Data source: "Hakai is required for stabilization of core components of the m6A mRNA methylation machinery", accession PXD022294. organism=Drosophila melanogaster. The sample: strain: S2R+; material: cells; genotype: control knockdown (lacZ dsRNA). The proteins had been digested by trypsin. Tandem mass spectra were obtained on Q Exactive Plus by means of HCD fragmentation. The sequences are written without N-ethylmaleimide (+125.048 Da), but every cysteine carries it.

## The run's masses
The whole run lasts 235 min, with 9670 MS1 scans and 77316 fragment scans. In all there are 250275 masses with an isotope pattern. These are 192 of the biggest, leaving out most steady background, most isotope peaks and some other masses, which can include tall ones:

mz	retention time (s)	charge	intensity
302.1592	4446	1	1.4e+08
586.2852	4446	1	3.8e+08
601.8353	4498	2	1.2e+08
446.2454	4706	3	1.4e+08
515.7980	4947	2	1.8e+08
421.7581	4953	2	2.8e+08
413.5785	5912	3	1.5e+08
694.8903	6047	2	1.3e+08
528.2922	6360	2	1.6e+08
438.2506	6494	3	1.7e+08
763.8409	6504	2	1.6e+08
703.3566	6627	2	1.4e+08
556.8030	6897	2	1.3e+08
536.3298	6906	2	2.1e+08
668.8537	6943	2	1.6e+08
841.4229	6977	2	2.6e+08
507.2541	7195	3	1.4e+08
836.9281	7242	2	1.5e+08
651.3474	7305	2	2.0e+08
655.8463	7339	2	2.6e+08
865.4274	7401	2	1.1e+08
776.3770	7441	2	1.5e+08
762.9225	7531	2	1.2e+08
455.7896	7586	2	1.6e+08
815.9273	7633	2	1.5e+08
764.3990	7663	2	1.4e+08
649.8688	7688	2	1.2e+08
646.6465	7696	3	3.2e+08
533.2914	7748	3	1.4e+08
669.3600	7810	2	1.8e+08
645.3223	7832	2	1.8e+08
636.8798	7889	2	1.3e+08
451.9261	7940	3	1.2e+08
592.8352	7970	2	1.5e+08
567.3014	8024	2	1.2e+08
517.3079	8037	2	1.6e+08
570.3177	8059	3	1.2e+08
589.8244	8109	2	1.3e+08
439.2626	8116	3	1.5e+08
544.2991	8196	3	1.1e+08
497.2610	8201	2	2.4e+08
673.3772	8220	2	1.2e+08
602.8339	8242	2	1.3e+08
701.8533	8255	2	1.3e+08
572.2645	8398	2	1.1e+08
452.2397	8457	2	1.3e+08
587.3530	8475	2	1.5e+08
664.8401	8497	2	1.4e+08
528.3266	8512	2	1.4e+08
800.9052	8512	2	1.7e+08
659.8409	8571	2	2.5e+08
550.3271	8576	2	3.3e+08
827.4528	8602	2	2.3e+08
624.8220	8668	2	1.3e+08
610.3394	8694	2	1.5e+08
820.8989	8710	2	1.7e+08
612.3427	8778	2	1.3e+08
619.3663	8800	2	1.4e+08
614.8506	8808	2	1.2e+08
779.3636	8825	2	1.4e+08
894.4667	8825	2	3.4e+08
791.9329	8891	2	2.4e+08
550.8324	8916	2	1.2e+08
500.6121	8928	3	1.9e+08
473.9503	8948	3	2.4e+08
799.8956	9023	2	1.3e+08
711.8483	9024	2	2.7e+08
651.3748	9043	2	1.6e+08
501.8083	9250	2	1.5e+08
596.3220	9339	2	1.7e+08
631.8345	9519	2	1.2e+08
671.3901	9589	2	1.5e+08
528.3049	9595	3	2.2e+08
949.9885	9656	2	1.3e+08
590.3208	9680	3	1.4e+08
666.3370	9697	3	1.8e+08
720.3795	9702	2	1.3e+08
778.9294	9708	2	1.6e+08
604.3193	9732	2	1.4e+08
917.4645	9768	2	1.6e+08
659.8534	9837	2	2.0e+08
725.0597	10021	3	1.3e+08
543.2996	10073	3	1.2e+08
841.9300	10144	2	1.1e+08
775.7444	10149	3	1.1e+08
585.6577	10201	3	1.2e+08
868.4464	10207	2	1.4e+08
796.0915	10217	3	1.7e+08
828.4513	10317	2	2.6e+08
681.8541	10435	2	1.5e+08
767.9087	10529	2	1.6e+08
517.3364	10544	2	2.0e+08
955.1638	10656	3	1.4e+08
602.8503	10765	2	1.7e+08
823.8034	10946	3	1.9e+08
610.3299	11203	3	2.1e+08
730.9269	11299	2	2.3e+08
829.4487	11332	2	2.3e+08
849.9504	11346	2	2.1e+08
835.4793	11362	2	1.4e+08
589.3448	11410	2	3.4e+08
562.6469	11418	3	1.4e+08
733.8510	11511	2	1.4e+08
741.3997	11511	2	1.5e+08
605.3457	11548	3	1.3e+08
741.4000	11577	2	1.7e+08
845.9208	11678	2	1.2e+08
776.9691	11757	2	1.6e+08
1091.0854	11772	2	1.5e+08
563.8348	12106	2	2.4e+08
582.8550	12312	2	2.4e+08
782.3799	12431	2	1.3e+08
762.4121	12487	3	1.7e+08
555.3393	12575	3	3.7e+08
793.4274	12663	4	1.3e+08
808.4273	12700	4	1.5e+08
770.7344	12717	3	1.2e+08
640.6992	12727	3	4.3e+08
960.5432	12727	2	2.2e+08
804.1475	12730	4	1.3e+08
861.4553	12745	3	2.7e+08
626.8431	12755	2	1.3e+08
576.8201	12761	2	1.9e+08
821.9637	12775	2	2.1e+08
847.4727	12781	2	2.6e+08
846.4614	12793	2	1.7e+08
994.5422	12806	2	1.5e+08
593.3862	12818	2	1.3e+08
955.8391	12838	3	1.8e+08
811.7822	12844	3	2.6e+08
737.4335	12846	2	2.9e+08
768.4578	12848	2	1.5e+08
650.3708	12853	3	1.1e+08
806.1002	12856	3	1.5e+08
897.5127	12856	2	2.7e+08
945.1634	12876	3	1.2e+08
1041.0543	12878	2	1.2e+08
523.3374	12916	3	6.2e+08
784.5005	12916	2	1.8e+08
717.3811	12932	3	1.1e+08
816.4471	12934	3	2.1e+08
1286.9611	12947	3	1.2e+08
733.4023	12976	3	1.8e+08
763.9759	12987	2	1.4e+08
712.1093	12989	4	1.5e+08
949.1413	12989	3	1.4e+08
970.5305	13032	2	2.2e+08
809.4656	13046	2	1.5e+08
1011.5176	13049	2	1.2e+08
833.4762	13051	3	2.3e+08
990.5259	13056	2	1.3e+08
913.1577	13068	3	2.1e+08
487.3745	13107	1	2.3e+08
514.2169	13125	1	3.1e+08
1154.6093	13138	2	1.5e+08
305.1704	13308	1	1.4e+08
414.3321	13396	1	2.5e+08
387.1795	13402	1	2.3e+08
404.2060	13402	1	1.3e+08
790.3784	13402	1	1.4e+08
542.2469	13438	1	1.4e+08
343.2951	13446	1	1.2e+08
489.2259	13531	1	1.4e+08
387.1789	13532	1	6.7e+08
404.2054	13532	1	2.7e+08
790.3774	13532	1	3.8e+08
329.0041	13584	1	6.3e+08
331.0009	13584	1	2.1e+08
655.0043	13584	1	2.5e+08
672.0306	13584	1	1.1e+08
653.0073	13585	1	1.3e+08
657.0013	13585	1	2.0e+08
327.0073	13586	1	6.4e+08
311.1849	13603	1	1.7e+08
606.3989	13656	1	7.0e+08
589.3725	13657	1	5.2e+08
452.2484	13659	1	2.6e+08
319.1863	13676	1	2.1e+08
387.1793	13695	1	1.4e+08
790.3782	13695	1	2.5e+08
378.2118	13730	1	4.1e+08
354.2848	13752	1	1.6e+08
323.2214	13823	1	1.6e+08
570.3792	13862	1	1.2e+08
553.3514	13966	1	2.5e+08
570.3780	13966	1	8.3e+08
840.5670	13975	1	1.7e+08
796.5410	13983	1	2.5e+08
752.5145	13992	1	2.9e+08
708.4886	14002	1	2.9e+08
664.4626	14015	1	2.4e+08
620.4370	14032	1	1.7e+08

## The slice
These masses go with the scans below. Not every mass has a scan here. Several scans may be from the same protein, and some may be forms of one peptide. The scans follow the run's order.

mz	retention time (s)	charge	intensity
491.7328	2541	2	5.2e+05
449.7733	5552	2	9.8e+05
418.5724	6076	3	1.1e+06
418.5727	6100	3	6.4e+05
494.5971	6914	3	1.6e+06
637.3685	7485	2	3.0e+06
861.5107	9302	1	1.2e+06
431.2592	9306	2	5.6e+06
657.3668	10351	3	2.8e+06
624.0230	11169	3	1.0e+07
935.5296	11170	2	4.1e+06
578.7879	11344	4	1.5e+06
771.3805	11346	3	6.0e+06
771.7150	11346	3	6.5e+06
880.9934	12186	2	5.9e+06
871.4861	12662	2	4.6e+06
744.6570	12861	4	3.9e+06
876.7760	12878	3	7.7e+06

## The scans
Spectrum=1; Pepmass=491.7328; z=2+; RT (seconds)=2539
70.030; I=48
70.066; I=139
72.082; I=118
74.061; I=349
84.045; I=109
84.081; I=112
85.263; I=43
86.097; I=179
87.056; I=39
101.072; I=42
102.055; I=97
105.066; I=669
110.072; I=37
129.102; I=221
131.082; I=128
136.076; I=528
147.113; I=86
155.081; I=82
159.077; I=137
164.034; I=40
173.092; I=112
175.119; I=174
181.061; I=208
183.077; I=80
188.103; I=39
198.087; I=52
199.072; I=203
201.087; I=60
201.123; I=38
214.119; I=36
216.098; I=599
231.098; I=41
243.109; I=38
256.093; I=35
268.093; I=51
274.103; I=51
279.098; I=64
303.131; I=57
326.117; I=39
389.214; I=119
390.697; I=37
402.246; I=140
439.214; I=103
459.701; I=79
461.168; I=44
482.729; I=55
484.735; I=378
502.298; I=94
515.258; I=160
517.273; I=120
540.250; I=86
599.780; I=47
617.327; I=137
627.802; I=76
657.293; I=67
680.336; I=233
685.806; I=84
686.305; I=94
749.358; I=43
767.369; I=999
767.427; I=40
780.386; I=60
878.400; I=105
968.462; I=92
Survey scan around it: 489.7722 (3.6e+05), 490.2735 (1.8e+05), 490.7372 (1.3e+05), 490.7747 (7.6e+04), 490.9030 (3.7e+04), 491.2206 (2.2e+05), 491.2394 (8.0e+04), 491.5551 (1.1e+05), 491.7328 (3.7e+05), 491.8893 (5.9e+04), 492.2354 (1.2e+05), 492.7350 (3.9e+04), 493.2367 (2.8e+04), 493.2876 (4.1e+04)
Ions assigned: 84.045 -> Q-NH3 immonium, 86.097 -> L/I immonium, 87.056 -> N immonium, 101.072 -> Q immonium, 136.076 -> Y immonium, 175.119 -> y1, 188.103 -> a2, 198.087 -> b2-H2O, 199.072 -> b2-NH3, 216.098 -> b2, 279.098 -> int(YD), 303.131 -> b3, 402.246 -> y3, 439.214 -> y7-H2O 2+, 482.729 -> p-H2O 2+, 517.273 -> y4, 680.336 -> y5, 749.358 -> y6-H2O, 767.369 -> y6, 878.400 -> y7-NH3
Match: SQSYDNIR
Confidence in the match: 99%
Other contenders: none
From: Lethal (3) 80Fj, isoform A (l(3)80Fj, Q7PLL6)

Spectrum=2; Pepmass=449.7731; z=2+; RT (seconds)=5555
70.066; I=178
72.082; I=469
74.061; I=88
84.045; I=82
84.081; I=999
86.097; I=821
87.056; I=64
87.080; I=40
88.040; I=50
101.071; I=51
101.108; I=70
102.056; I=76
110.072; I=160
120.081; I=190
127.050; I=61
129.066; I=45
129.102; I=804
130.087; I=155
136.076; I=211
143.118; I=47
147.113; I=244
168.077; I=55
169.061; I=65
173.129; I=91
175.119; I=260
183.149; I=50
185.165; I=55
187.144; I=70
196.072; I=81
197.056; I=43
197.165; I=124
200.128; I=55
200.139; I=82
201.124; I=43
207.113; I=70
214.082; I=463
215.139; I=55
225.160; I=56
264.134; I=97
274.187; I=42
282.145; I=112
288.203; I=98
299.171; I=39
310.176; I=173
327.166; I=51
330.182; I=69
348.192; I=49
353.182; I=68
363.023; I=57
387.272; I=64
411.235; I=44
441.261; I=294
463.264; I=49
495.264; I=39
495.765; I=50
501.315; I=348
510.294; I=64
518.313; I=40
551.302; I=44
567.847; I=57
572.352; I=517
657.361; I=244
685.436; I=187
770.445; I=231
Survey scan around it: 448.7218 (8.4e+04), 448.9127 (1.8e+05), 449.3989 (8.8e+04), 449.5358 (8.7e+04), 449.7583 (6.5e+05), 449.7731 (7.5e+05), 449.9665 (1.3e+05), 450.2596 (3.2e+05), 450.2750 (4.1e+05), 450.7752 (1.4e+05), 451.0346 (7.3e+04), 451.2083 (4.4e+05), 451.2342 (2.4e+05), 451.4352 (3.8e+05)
Ions assigned: 84.081 -> K-NH3 immonium, 86.097 -> L/I immonium, 101.108 -> a1, 120.081 -> F immonium, 129.102 -> y1-H2O, 130.087 -> y1-NH3, 136.076 -> Y immonium, 147.113 -> y1, 225.160 -> b2-NH3, 310.176 -> y2, 330.182 -> int(LFS-H2O), 348.192 -> int(LFS), 441.261 -> p-NH3 2+, 510.294 -> y4, 657.361 -> y5, 770.445 -> y6
Match: KLFSIYK
Confidence in the match: 99%
Other contenders: none
From: Lethal (3) 80Fj, isoform A (l(3)80Fj, Q7PLL6)

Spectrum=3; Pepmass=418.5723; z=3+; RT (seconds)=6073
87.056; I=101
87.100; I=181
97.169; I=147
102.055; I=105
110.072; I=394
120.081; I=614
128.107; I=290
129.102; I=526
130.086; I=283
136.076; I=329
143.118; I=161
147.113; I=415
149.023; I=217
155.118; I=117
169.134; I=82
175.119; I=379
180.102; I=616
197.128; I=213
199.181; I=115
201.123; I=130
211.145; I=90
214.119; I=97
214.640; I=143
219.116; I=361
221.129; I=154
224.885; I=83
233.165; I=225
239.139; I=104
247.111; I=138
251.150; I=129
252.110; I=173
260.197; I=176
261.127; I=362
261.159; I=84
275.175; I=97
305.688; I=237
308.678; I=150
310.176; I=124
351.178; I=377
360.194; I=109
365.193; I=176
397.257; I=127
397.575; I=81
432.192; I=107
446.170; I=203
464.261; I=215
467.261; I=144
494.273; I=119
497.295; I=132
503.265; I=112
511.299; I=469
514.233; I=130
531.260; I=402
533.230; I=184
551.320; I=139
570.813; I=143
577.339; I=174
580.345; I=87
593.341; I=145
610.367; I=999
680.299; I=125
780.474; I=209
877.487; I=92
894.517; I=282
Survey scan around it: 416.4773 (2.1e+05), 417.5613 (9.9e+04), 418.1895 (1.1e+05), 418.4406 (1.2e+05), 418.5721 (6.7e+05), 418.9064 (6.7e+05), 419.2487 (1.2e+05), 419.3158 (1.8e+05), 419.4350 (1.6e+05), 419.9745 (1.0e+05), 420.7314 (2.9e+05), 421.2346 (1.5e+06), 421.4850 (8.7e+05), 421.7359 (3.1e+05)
Ions assigned: 87.056 -> N immonium, 110.072 -> H immonium, 129.102 -> y1-H2O, 130.086 -> y1-NH3, 147.113 -> y1, 197.128 -> b2-CH4SO, 260.197 -> y2, 261.127 -> b2, 305.688 -> y5 2+, 351.178 -> int(VNH), 360.194 -> b3, 365.193 -> int(NHI), 397.257 -> y3, 464.261 -> int(IVNH), 467.261 -> b5-CH4SO, 494.273 -> y4-NH3, 497.295 -> y9 2+, 503.265 -> a5, 511.299 -> y4, 514.233 -> b5-NH3, 531.260 -> b5, 570.813 -> y10 2+, 580.345 -> b6-CH4SO, 593.341 -> y5-NH3, 610.367 -> y5, 780.474 -> y7, 877.487 -> y8-NH3, 894.517 -> y8
Match: IM[Oxidation]VNGIVNHIK
Confidence in the match: 99%
Other contenders: none
From: Lethal (3) 80Fj, isoform A (l(3)80Fj, Q7PLL6)

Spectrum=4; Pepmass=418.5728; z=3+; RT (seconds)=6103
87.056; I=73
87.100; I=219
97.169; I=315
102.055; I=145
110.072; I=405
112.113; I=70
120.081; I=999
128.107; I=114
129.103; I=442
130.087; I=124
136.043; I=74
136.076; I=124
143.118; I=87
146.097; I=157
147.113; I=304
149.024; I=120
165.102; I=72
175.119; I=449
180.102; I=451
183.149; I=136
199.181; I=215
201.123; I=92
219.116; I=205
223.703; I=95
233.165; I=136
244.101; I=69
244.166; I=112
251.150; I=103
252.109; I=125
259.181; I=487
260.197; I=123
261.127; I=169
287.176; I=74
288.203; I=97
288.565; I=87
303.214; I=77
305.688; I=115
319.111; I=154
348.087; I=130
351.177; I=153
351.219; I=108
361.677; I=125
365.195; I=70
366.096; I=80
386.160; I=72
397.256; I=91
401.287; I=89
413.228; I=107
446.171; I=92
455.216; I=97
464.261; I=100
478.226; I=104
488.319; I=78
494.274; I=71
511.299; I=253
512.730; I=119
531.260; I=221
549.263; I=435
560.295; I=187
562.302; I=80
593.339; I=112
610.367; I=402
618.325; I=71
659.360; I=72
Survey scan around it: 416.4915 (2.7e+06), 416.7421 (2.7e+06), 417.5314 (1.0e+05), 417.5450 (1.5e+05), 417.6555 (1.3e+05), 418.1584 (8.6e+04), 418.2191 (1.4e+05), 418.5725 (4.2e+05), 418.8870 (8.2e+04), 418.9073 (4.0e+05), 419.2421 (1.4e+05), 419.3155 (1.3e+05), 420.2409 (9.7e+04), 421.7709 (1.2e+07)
Same precursor as scan 3 and at about the same time. Shared peaks include scan 3's b2, b5, y1, y2, y3, y4, y5 and y5 2+.
Ions assigned: 87.056 -> N immonium, 110.072 -> H immonium, 129.103 -> y1-H2O, 130.087 -> y1-NH3, 147.113 -> y1, 260.197 -> y2, 261.127 -> b2, 305.688 -> y5 2+, 351.177 -> int(VNH), 365.195 -> int(NHI), 397.256 -> y3, 464.261 -> int(IVNH), 494.274 -> y4-NH3, 511.299 -> y4, 531.260 -> b5, 562.302 -> y10-NH3 2+, 593.339 -> y5-NH3, 610.367 -> y5
Match: IM[Oxidation]VNGIVNHIK
Confidence in the match: 99%
Other contenders: none
From: Lethal (3) 80Fj, isoform A (l(3)80Fj, Q7PLL6)

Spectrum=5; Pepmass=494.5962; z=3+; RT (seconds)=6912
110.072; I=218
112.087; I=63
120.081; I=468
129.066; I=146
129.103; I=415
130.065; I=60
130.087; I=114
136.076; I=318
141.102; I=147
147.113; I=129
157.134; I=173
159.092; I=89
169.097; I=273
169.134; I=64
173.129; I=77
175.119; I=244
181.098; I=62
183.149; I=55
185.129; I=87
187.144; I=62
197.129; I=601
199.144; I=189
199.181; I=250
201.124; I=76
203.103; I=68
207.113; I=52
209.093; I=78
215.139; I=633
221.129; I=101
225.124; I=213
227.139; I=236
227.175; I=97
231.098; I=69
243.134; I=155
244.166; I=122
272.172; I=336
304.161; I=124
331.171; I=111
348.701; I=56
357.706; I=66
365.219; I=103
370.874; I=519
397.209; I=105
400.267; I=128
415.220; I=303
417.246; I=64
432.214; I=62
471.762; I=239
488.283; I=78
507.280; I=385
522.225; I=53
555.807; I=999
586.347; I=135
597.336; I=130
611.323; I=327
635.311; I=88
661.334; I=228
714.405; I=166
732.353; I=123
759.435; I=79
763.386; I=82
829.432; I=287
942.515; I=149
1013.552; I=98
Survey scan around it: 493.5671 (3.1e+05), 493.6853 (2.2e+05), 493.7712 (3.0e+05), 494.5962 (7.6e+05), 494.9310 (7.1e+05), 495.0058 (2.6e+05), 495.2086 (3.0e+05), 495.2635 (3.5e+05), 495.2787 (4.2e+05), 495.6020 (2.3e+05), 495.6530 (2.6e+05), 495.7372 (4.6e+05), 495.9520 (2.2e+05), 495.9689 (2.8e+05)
Ions assigned: 112.087 -> R-NH3 immonium, 141.102 -> int(PA-CO), 157.134 -> int(AI-CO), 159.092 -> W immonium, 169.097 -> int(PA), 175.119 -> y1, 185.129 -> int(AI), 215.139 -> a2, 225.124 -> b2-H2O, 243.134 -> b2, 272.172 -> y2, 357.706 -> y5 2+, 370.874 -> y9 3+, 397.209 -> int(PAID), 400.267 -> y3, 415.220 -> y6 2+, 471.762 -> y7 2+, 507.280 -> y8 2+, 555.807 -> y9 2+, 586.347 -> y4, 611.323 -> y10-H2O 2+, 714.405 -> y5, 829.432 -> y6, 942.515 -> y7, 1013.552 -> y8
Match: EIEPAIDQWKPR
Confidence in the match: 99%
Other contenders: none
From: Lethal (3) 80Fj, isoform A (l(3)80Fj, Q7PLL6)

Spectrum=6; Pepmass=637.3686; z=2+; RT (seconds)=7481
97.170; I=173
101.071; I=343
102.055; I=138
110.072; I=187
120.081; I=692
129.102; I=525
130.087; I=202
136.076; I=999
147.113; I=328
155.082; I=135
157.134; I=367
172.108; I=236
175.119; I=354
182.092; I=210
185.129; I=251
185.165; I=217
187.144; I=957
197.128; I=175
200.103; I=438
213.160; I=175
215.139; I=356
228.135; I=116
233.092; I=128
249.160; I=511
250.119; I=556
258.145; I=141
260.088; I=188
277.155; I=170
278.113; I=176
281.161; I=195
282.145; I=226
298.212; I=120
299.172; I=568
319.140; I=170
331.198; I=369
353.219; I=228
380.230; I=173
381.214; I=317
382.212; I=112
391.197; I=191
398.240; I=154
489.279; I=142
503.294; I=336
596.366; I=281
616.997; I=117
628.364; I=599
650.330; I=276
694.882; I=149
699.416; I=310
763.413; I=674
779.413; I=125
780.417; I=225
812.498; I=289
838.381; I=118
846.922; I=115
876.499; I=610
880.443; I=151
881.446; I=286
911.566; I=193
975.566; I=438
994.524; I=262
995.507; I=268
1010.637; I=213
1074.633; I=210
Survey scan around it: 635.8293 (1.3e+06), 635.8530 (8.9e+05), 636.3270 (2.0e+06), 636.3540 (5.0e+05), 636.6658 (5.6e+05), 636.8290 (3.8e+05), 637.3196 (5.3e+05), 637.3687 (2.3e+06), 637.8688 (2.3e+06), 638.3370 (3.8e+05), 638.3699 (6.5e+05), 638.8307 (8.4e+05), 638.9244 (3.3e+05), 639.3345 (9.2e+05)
Ions assigned: 101.071 -> a1, 172.108 -> a2, 175.119 -> y1, 182.092 -> b2-H2O, 200.103 -> b2, 258.145 -> int(GSL), 281.161 -> b3-H2O, 282.145 -> b3-NH3, 299.172 -> b3, 380.230 -> b4-H2O, 381.214 -> b4-NH3, 382.212 -> y7 2+, 398.240 -> b4, 503.294 -> y5, 628.364 -> p-H2O 2+, 650.330 -> y6, 699.416 -> y7-CH4SO, 763.413 -> y7, 812.498 -> y8-CH4SO, 876.499 -> y8, 911.566 -> y9-CH4SO, 975.566 -> y9, 1010.637 -> y10-CH4SO, 1074.633 -> y10
Match: QAVVILM[Oxidation]GSLAR
Confidence in the match: 99%
Other contenders: none
From: Lethal (3) 80Fj, isoform A (l(3)80Fj, Q7PLL6)

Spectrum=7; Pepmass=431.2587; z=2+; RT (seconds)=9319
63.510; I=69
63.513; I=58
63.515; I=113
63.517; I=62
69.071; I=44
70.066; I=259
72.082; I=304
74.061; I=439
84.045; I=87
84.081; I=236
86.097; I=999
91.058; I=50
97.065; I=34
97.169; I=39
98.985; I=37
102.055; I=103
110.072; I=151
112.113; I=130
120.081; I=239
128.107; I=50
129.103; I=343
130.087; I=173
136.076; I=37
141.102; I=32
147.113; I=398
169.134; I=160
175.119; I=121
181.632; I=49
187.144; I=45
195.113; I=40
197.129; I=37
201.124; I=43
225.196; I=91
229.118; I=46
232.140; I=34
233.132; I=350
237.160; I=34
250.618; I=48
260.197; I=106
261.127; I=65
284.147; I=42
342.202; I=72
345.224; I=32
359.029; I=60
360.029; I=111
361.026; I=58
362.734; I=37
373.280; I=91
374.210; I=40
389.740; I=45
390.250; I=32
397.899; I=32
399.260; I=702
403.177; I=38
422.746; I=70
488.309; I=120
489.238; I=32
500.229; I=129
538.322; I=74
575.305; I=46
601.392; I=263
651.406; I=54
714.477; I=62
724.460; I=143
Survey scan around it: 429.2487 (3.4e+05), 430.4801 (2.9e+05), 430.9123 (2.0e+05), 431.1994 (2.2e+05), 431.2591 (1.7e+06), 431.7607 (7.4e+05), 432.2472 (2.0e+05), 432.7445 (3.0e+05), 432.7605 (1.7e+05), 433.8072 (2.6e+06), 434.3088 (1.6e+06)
Ions assigned: 84.081 -> K-NH3 immonium, 86.097 -> L/I immonium, 129.103 -> y1-H2O, 130.087 -> y1-NH3, 147.113 -> y1, 197.129 -> b2-CH4SO, 233.132 -> a2, 260.197 -> y2, 261.127 -> b2, 342.202 -> int(LLD), 373.280 -> y3, 374.210 -> b3, 399.260 -> p-CH4SO 2+, 422.746 -> p-NH3 2+, 488.309 -> y4, 489.238 -> b4, 538.322 -> b5-CH4SO, 601.392 -> y5, 651.406 -> b6-CH4SO, 714.477 -> y6
Match: M[Oxidation]LLDLLK
Confidence in the match: 98%
Other contenders: none
From: Lethal (3) 80Fj, isoform A (l(3)80Fj, Q7PLL6)

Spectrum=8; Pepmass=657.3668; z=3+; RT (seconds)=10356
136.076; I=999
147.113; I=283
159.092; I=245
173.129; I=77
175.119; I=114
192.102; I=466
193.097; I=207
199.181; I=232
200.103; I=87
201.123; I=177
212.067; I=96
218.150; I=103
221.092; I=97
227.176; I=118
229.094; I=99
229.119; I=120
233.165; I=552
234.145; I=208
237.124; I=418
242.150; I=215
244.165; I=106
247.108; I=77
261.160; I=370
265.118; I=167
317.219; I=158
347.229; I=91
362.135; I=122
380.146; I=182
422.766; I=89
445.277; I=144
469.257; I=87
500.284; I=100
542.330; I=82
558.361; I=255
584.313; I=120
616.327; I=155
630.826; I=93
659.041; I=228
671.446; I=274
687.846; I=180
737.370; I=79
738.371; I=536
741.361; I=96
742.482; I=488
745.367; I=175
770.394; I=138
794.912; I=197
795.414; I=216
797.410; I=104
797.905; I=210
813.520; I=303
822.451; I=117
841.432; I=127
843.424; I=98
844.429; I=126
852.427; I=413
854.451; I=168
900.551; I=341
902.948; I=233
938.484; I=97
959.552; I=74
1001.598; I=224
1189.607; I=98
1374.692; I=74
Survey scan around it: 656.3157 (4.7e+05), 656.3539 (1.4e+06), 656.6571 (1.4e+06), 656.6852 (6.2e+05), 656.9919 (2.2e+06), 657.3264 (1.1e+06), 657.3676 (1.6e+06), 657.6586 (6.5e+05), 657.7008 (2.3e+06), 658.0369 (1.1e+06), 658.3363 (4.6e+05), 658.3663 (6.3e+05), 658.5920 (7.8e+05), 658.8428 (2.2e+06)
Ions assigned: 147.113 -> y1, 159.092 -> W immonium, 201.123 -> y2-NH3, 212.067 -> b2-NH3, 218.150 -> y2, 229.094 -> b2, 317.219 -> y3, 445.277 -> y4, 558.361 -> y5, 584.313 -> b5, 671.446 -> y6, 742.482 -> y7, 770.394 -> b6, 813.520 -> y8, 841.432 -> b7, 900.551 -> y9, 1001.598 -> y10
Match: NNNKLWAQTSAAILQVAK
Confidence in the match: 99%
Other contenders: none
From: Lethal (3) 80Fj, isoform A (l(3)80Fj, Q7PLL6)
Probable second peptide in the scan: YTDLTNADDDVRELLSK (3+, m/z 656.66): 234.145 -> y2, 265.118 -> b2, 347.229 -> y3, 380.146 -> b3, 959.552 -> y8, 1189.607 -> y10, 1374.692 -> y12

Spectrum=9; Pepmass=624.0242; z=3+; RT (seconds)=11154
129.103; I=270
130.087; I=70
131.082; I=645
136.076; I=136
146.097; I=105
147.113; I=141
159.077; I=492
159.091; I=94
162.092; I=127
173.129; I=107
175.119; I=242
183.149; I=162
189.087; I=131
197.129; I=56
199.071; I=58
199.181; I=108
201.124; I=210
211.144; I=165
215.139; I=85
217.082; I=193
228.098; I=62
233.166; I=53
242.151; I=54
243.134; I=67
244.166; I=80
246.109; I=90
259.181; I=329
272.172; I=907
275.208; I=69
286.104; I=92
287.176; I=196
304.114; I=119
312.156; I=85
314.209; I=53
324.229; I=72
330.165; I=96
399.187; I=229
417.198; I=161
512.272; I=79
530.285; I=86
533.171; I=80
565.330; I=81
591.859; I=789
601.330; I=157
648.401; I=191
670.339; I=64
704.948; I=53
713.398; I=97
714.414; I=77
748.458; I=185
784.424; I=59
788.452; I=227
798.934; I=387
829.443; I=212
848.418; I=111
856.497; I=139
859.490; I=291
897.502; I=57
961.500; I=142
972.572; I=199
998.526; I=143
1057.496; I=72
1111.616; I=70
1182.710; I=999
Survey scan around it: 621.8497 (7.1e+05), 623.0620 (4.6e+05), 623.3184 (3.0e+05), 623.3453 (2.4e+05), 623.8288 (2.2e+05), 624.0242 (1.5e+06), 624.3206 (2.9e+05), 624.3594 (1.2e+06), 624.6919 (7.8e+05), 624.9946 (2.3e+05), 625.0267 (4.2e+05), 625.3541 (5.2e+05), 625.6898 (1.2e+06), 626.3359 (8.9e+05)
Ions assigned: 129.103 -> y1-H2O, 130.087 -> y1-NH3, 131.082 -> a2, 147.113 -> y1, 159.077 -> b2, 173.129 -> int(SL-CO), 183.149 -> int(IP-CO), 189.087 -> int(SE-CO), 199.071 -> int(SE-H2O), 201.124 -> int(SL), 211.144 -> int(IP), 217.082 -> int(SE), 228.098 -> b3-H2O, 242.151 -> int(LAG), 246.109 -> b3, 275.208 -> y2, 286.104 -> int(SES-H2O), 304.114 -> int(SES), 312.156 -> int(ESL-H2O), 314.209 -> int(SLI), 324.229 -> int(LIP), 330.165 -> int(ESL), 417.198 -> int(SESL), 591.859 -> y11 2+, 648.401 -> y12 2+, 670.339 -> b7-H2O, 704.948 -> y13 2+, 748.458 -> y14 2+, 788.452 -> y7, 856.497 -> y16 2+, 859.490 -> y8, 972.572 -> y9, 1182.710 -> y11
Match: SASESLIPLLAGDEVLKK
Confidence in the match: 99%
Other contenders: none
From: Lethal (3) 80Fj, isoform A (l(3)80Fj, Q7PLL6)

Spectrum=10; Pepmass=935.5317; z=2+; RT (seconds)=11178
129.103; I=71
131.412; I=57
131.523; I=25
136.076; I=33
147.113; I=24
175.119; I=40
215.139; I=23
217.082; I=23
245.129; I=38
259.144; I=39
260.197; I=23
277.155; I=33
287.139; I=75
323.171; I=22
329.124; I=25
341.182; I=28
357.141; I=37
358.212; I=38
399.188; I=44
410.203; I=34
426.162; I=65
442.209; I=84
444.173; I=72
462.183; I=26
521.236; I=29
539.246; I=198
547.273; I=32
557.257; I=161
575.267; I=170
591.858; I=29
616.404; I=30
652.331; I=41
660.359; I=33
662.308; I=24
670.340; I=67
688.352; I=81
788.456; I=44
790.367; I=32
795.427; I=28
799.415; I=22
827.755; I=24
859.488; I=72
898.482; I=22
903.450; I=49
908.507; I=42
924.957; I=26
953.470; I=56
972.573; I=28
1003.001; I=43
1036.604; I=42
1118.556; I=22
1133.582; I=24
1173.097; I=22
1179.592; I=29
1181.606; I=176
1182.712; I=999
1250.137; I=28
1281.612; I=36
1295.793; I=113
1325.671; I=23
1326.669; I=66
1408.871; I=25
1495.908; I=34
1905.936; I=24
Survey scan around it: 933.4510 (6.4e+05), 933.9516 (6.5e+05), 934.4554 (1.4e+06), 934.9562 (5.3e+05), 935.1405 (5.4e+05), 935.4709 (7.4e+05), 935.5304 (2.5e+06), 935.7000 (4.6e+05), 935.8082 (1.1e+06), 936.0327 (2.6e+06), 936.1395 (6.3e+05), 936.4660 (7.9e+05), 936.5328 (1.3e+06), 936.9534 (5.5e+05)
Same neutral mass as scan 9, in a different charge state and at about the same time. Recurring here: scan 9's y1, y7, y8, y9, y11 and y11 2+.
Ions assigned: 129.103 -> y1-H2O, 147.113 -> y1, 217.082 -> int(SE), 357.141 -> b4-H2O, 444.173 -> b5-H2O, 462.183 -> b5, 547.273 -> a6, 557.257 -> b6-H2O, 575.267 -> b6, 591.858 -> y11 2+, 616.404 -> y5, 660.359 -> a7, 670.340 -> b7-H2O, 688.352 -> b7, 788.456 -> y7, 859.488 -> y8, 898.482 -> b9, 972.573 -> y9, 1182.712 -> y11, 1295.793 -> y12, 1408.871 -> y13, 1495.908 -> y14
Match: SASESLIPLLAGDEVLKK
Confidence in the match: 98%
Other contenders: none
From: Lethal (3) 80Fj, isoform A (l(3)80Fj, Q7PLL6)

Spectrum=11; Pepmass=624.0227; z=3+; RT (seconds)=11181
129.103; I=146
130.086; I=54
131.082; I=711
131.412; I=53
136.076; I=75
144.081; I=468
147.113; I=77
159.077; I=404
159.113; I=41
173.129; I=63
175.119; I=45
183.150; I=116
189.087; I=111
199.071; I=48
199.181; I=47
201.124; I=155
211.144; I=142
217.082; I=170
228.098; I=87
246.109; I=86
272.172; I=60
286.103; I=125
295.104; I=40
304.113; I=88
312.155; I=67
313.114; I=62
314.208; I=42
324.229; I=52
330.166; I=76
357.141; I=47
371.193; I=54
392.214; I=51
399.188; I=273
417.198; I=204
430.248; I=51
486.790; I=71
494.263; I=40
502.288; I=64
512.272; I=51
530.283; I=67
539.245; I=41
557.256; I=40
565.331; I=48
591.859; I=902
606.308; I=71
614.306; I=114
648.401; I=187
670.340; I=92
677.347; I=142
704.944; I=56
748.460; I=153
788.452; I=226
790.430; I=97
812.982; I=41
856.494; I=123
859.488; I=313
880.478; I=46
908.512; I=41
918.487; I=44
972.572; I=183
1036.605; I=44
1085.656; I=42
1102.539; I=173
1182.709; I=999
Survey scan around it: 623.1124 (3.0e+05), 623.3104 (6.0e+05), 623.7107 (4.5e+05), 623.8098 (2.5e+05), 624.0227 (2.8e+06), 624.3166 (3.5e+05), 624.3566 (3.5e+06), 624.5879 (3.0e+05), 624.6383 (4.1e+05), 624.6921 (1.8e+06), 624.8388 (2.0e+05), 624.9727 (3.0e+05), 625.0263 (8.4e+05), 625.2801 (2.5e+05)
Same neutral mass as scan 10, in a different charge state and at about the same time. Shared peaks include scan 10's y1, y7, y8, y9, y11 and y11 2+.
Ions assigned: 129.103 -> y1-H2O, 130.086 -> y1-NH3, 131.082 -> a2, 147.113 -> y1, 159.077 -> b2, 173.129 -> int(SL-CO), 183.150 -> int(IP-CO), 189.087 -> int(SE-CO), 199.071 -> int(SE-H2O), 201.124 -> int(SL), 211.144 -> int(IP), 217.082 -> int(SE), 228.098 -> b3-H2O, 246.109 -> b3, 286.103 -> int(SES-H2O), 304.113 -> int(SES), 312.155 -> int(ESL-H2O), 314.208 -> int(SLI), 324.229 -> int(LIP), 330.166 -> int(ESL), 357.141 -> b4-H2O, 417.198 -> int(SESL), 430.248 -> y8 2+, 486.790 -> y9 2+, 557.256 -> b6-H2O, 591.859 -> y11 2+, 648.401 -> y12 2+, 670.340 -> b7-H2O, 704.944 -> y13 2+, 748.460 -> y14 2+, 788.452 -> y7, 812.982 -> y15 2+, 856.494 -> y16 2+, 859.488 -> y8, 880.478 -> b9-H2O, 972.572 -> y9, 1085.656 -> y10, 1182.709 -> y11
Match: SASESLIPLLAGDEVLKK
Confidence in the match: 99%
Other contenders: none
From: Lethal (3) 80Fj, isoform A (l(3)80Fj, Q7PLL6)

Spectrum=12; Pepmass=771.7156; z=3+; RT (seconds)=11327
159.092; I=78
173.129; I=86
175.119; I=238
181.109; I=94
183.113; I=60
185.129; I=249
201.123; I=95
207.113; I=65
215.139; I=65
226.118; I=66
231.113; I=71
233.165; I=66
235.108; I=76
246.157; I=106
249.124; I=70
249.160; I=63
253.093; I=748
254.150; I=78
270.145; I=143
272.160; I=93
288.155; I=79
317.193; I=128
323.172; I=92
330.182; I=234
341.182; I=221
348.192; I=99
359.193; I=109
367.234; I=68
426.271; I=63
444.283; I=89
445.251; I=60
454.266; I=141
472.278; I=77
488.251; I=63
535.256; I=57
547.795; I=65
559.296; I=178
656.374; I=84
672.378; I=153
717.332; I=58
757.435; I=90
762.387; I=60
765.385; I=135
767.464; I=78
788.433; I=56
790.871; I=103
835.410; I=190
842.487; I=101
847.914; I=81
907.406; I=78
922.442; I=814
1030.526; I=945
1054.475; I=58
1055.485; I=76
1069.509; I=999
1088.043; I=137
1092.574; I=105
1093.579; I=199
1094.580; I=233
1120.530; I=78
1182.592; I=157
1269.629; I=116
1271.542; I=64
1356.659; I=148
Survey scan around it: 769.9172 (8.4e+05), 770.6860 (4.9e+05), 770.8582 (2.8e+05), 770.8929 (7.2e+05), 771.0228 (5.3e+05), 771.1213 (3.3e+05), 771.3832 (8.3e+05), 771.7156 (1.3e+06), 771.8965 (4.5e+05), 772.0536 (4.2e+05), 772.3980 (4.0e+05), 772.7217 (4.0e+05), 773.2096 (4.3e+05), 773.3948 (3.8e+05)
Ions assigned: 159.092 -> W immonium, 201.123 -> y2-NH3, 253.093 -> b2, 717.332 -> b12 2+, 765.385 -> p-H2O 3+, 788.433 -> y13 2+, 790.871 -> b13 2+, 1030.526 -> y17 2+, 1088.043 -> y18 2+
Match: HDPEEENRELALFLWNTAK as its M+1 isotope
Confidence in the match: 60%
Other contenders: something else (40%)
From: Lethal (3) 80Fj, isoform A (l(3)80Fj, Q7PLL6), if the peptide is right

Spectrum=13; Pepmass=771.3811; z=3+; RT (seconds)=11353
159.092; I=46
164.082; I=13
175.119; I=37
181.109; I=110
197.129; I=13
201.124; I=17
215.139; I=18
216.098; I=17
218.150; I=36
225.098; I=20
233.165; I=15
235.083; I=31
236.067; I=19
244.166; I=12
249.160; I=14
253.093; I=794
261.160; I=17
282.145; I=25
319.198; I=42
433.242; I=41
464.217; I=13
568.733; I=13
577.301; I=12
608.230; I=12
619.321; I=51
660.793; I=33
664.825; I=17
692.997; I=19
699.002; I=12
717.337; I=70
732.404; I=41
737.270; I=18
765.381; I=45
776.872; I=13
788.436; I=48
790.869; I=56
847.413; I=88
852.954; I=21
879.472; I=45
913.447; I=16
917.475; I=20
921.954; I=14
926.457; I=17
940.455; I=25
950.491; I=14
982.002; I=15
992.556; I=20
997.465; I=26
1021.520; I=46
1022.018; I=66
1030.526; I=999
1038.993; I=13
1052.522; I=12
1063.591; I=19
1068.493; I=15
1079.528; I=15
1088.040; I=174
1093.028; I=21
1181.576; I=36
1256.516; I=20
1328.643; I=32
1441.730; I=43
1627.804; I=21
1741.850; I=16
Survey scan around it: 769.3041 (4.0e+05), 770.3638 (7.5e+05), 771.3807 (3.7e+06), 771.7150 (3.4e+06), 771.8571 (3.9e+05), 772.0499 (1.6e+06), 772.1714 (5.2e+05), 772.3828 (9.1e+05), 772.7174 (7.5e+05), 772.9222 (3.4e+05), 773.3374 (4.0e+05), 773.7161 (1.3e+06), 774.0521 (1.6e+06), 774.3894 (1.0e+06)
Ions assigned: 159.092 -> W immonium, 201.124 -> y2-NH3, 216.098 -> int(NT), 218.150 -> y2, 225.098 -> a2, 233.165 -> int(LF-CO), 235.083 -> b2-H2O, 253.093 -> b2, 261.160 -> int(LF), 319.198 -> y3, 433.242 -> y4, 568.733 -> b9 2+, 608.230 -> b5, 619.321 -> y5, 660.793 -> b11 2+, 717.337 -> b12 2+, 732.404 -> y6, 737.270 -> b6, 765.381 -> p-H2O 3+, 788.436 -> y13 2+, 790.869 -> b13 2+, 847.413 -> b14 2+, 852.954 -> y14 2+, 879.472 -> y7, 917.475 -> y15 2+, 940.455 -> b15 2+, 982.002 -> y16 2+, 992.556 -> y8, 997.465 -> b16 2+, 1021.520 -> y17-H2O 2+, 1022.018 -> y17-NH3 2+, 1030.526 -> y17 2+, 1038.993 -> b17-H2O 2+, 1063.591 -> y9, 1079.528 -> y18-NH3 2+, 1088.040 -> y18 2+
Match: HDPEEENRELALFLWNTAK
Confidence in the match: 99%
Other contenders: none
From: Lethal (3) 80Fj, isoform A (l(3)80Fj, Q7PLL6)

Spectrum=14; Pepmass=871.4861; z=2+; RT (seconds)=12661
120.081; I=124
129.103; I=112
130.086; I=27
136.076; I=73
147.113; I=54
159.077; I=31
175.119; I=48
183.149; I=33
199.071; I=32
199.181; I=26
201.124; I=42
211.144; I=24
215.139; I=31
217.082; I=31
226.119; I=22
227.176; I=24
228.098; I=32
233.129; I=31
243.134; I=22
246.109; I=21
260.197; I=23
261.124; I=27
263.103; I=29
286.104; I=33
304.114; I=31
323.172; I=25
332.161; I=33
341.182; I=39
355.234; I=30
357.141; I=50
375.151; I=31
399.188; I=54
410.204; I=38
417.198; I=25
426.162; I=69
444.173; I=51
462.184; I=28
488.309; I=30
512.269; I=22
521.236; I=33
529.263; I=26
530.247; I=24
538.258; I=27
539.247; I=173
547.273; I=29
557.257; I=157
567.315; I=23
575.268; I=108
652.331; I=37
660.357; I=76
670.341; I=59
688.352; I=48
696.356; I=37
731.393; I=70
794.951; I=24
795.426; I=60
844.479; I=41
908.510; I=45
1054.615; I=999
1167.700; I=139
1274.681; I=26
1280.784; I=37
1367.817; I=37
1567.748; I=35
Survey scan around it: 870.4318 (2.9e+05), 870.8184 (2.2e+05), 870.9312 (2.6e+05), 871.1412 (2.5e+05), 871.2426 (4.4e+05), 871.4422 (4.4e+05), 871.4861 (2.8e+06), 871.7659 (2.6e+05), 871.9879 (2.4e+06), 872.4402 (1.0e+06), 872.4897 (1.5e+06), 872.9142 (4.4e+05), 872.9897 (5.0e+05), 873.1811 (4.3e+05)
Relative to scan 11, the neutral mass is about 128.09 Da lighter. Shared peaks include that scan's b2, b3 and y1. Moved by the same mass: scan 11's y7 to 660.357 (y6 here), y8 to 731.393 (y7 here), y9 to 844.479 (y8 here), y11 to 1054.615 (y10 here).
Ions assigned: 129.103 -> y1-H2O, 130.086 -> y1-NH3, 147.113 -> y1, 159.077 -> b2, 183.149 -> int(IP-CO), 199.071 -> int(SE-H2O), 199.181 -> int(LI-CO), 201.124 -> int(SL), 211.144 -> int(IP), 217.082 -> int(SE), 227.176 -> int(LI), 228.098 -> b3-H2O, 246.109 -> b3, 260.197 -> y2, 286.104 -> int(SES-H2O), 304.114 -> int(SES), 355.234 -> int(LLAG), 357.141 -> b4-H2O, 375.151 -> b4, 417.198 -> int(SESL), 444.173 -> b5-H2O, 462.184 -> b5, 488.309 -> y4, 547.273 -> a6, 557.257 -> b6-H2O, 567.315 -> int(PLLAGD), 575.268 -> b6, 660.357 -> y6, 670.341 -> b7-H2O, 688.352 -> b7, 731.393 -> y7, 844.479 -> y8, 1054.615 -> y10, 1167.700 -> y11, 1280.784 -> y12, 1367.817 -> y13
Match: SASESLIPLLAGDEVLK
Confidence in the match: 99%
Other contenders: none
From: Lethal (3) 80Fj, isoform A (l(3)80Fj, Q7PLL6)

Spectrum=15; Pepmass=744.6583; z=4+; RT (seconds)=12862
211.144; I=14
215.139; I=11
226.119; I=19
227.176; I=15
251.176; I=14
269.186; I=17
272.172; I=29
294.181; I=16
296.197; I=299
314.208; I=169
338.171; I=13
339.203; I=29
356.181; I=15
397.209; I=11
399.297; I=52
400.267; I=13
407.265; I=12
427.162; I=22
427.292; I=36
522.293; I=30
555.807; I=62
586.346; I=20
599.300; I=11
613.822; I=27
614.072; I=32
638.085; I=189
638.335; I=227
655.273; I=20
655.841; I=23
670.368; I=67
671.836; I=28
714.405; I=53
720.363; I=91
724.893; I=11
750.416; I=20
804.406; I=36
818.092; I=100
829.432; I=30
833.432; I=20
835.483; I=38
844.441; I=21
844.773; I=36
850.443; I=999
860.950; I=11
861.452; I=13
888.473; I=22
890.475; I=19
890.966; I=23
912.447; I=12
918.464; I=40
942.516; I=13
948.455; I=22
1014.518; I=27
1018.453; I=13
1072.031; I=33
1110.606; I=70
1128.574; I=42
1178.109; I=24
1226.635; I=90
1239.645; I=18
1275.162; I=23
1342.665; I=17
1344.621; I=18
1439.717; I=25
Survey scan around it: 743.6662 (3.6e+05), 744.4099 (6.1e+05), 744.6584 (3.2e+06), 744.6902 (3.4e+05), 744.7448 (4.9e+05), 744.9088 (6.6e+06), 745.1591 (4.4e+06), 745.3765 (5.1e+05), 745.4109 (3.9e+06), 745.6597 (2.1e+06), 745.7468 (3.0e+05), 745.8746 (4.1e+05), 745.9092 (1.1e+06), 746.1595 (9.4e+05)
Compared with scan 5, this peptide measures about 1493.84 Da heavier. The peaks in common include scan 5's y2, y3, y4, y5, y6, y7 and y9 2+.
Ions assigned: 211.144 -> int(LP), 227.176 -> int(LL), 272.172 -> y2, 294.181 -> int(PPV), 296.197 -> b3-H2O, 314.208 -> b3, 397.209 -> int(PAID), 399.297 -> a4, 400.267 -> y3, 407.265 -> int(LPPV), 427.292 -> b4, 522.293 -> int(PPVLD), 555.807 -> y9 2+, 586.346 -> y4, 714.405 -> y5, 818.092 -> y20 3+, 829.432 -> y6, 850.443 -> y21 3+, 942.516 -> y7, 1014.518 -> y16 2+, 1072.031 -> y17 2+, 1110.606 -> y9, 1128.574 -> y18 2+, 1178.109 -> y19 2+, 1226.635 -> y20 2+, 1239.645 -> y10, 1275.162 -> y21 2+
Match: LSLLPPVLDQFDREIEPAIDQWKPR
Confidence in the match: 99%
Other contenders: none
From: Lethal (3) 80Fj, isoform A (l(3)80Fj, Q7PLL6)

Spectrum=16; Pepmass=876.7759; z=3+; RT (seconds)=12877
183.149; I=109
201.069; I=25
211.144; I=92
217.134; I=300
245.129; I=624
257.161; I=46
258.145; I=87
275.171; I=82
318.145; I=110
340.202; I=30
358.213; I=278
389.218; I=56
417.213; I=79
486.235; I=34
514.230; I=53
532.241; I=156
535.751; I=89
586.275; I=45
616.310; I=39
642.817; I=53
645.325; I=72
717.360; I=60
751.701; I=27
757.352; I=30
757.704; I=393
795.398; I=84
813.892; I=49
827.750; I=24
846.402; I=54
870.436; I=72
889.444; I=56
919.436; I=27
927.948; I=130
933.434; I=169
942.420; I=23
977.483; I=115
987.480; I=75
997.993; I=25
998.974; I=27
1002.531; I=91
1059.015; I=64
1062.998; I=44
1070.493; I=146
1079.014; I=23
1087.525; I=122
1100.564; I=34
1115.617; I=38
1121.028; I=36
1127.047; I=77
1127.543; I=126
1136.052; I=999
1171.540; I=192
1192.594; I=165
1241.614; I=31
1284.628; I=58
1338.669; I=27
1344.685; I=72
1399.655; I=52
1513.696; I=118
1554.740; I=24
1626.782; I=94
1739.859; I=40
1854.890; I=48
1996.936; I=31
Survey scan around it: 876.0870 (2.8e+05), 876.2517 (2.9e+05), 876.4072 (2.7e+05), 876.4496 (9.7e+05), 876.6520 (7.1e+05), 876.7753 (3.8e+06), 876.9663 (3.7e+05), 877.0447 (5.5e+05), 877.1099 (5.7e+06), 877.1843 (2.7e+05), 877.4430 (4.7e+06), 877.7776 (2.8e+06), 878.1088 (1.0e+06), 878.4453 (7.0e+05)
Ions assigned: 183.149 -> int(PL-CO), 211.144 -> int(PL), 217.134 -> a2, 245.129 -> b2, 257.161 -> y2-H2O, 258.145 -> y2-NH3, 275.171 -> y2, 318.145 -> int(PGY), 340.202 -> b3-H2O, 358.213 -> b3, 417.213 -> int(PGYV), 532.241 -> int(PGYVD), 535.751 -> y8 2+, 586.275 -> y9 2+, 616.310 -> y4, 642.817 -> y10 2+, 645.325 -> int(PGYVDI), 717.360 -> y5, 757.352 -> y12 2+, 757.704 -> y19 3+, 795.398 -> y20 3+, 813.892 -> y13 2+, 827.750 -> y21 3+, 846.402 -> y6, 870.436 -> y14 2+, 889.444 -> b8, 919.436 -> y15-NH3 2+, 927.948 -> y15 2+, 933.434 -> y7, 977.483 -> y16 2+, 997.993 -> b18-H2O 2+, 1002.531 -> b9, 1059.015 -> y17 2+, 1070.493 -> y8, 1079.014 -> y18-NH3 2+, 1087.525 -> y18 2+, 1115.617 -> b10, 1121.028 -> b19 2+, 1127.047 -> y19-H2O 2+, 1127.543 -> y19-NH3 2+, 1136.052 -> y19 2+, 1171.540 -> y9, 1192.594 -> y20 2+, 1284.628 -> y10, 1344.685 -> b12, 1399.655 -> y11, 1513.696 -> y12, 1626.782 -> y13, 1739.859 -> y14, 1854.890 -> y15
Match: FPLPGYVDIINDITHSETCIQK
Confidence in the match: 99%
Other contenders: none
From: Lethal (3) 80Fj, isoform A (l(3)80Fj, Q7PLL6)

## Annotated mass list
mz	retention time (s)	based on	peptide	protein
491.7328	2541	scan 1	SQSYDNIR	l(3)80Fj
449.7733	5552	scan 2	KLFSIYK	l(3)80Fj
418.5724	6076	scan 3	IM[Oxidation]VNGIVNHIK	l(3)80Fj
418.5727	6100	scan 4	IM[Oxidation]VNGIVNHIK	l(3)80Fj
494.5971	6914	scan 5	EIEPAIDQWKPR	l(3)80Fj
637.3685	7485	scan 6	QAVVILM[Oxidation]GSLAR	l(3)80Fj
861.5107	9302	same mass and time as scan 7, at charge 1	M[Oxidation]LLDLLK	l(3)80Fj
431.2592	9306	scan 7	M[Oxidation]LLDLLK	l(3)80Fj
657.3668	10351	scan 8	NNNKLWAQTSAAILQVAK	l(3)80Fj
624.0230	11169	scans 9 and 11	SASESLIPLLAGDEVLKK	l(3)80Fj
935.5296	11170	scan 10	SASESLIPLLAGDEVLKK	l(3)80Fj
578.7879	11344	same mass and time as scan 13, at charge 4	HDPEEENRELALFLWNTAK	l(3)80Fj
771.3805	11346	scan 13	HDPEEENRELALFLWNTAK	l(3)80Fj
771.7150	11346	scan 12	HDPEEENRELALFLWNTAK as its M+1 isotope (uncertain)	l(3)80Fj, if the peptide is right
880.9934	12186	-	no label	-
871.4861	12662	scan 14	SASESLIPLLAGDEVLK	l(3)80Fj
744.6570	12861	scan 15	LSLLPPVLDQFDREIEPAIDQWKPR	l(3)80Fj
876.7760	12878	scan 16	FPLPGYVDIINDITHSETCIQK	l(3)80Fj

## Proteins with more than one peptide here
- Scans 1, 2, 3, 4, 5, 6, 7, 8, 9, 10, 11, 13, 14, 15 and 16: 12 peptides of Lethal (3) 80Fj, isoform A (l(3)80Fj, Q7PLL6). These scans cover residues 1005-1029, 1068-1078, 1096-1154, 1159-1165, 1168-1192 and 1267-1286 of its 2630 residues. Scan 12 may belong here too.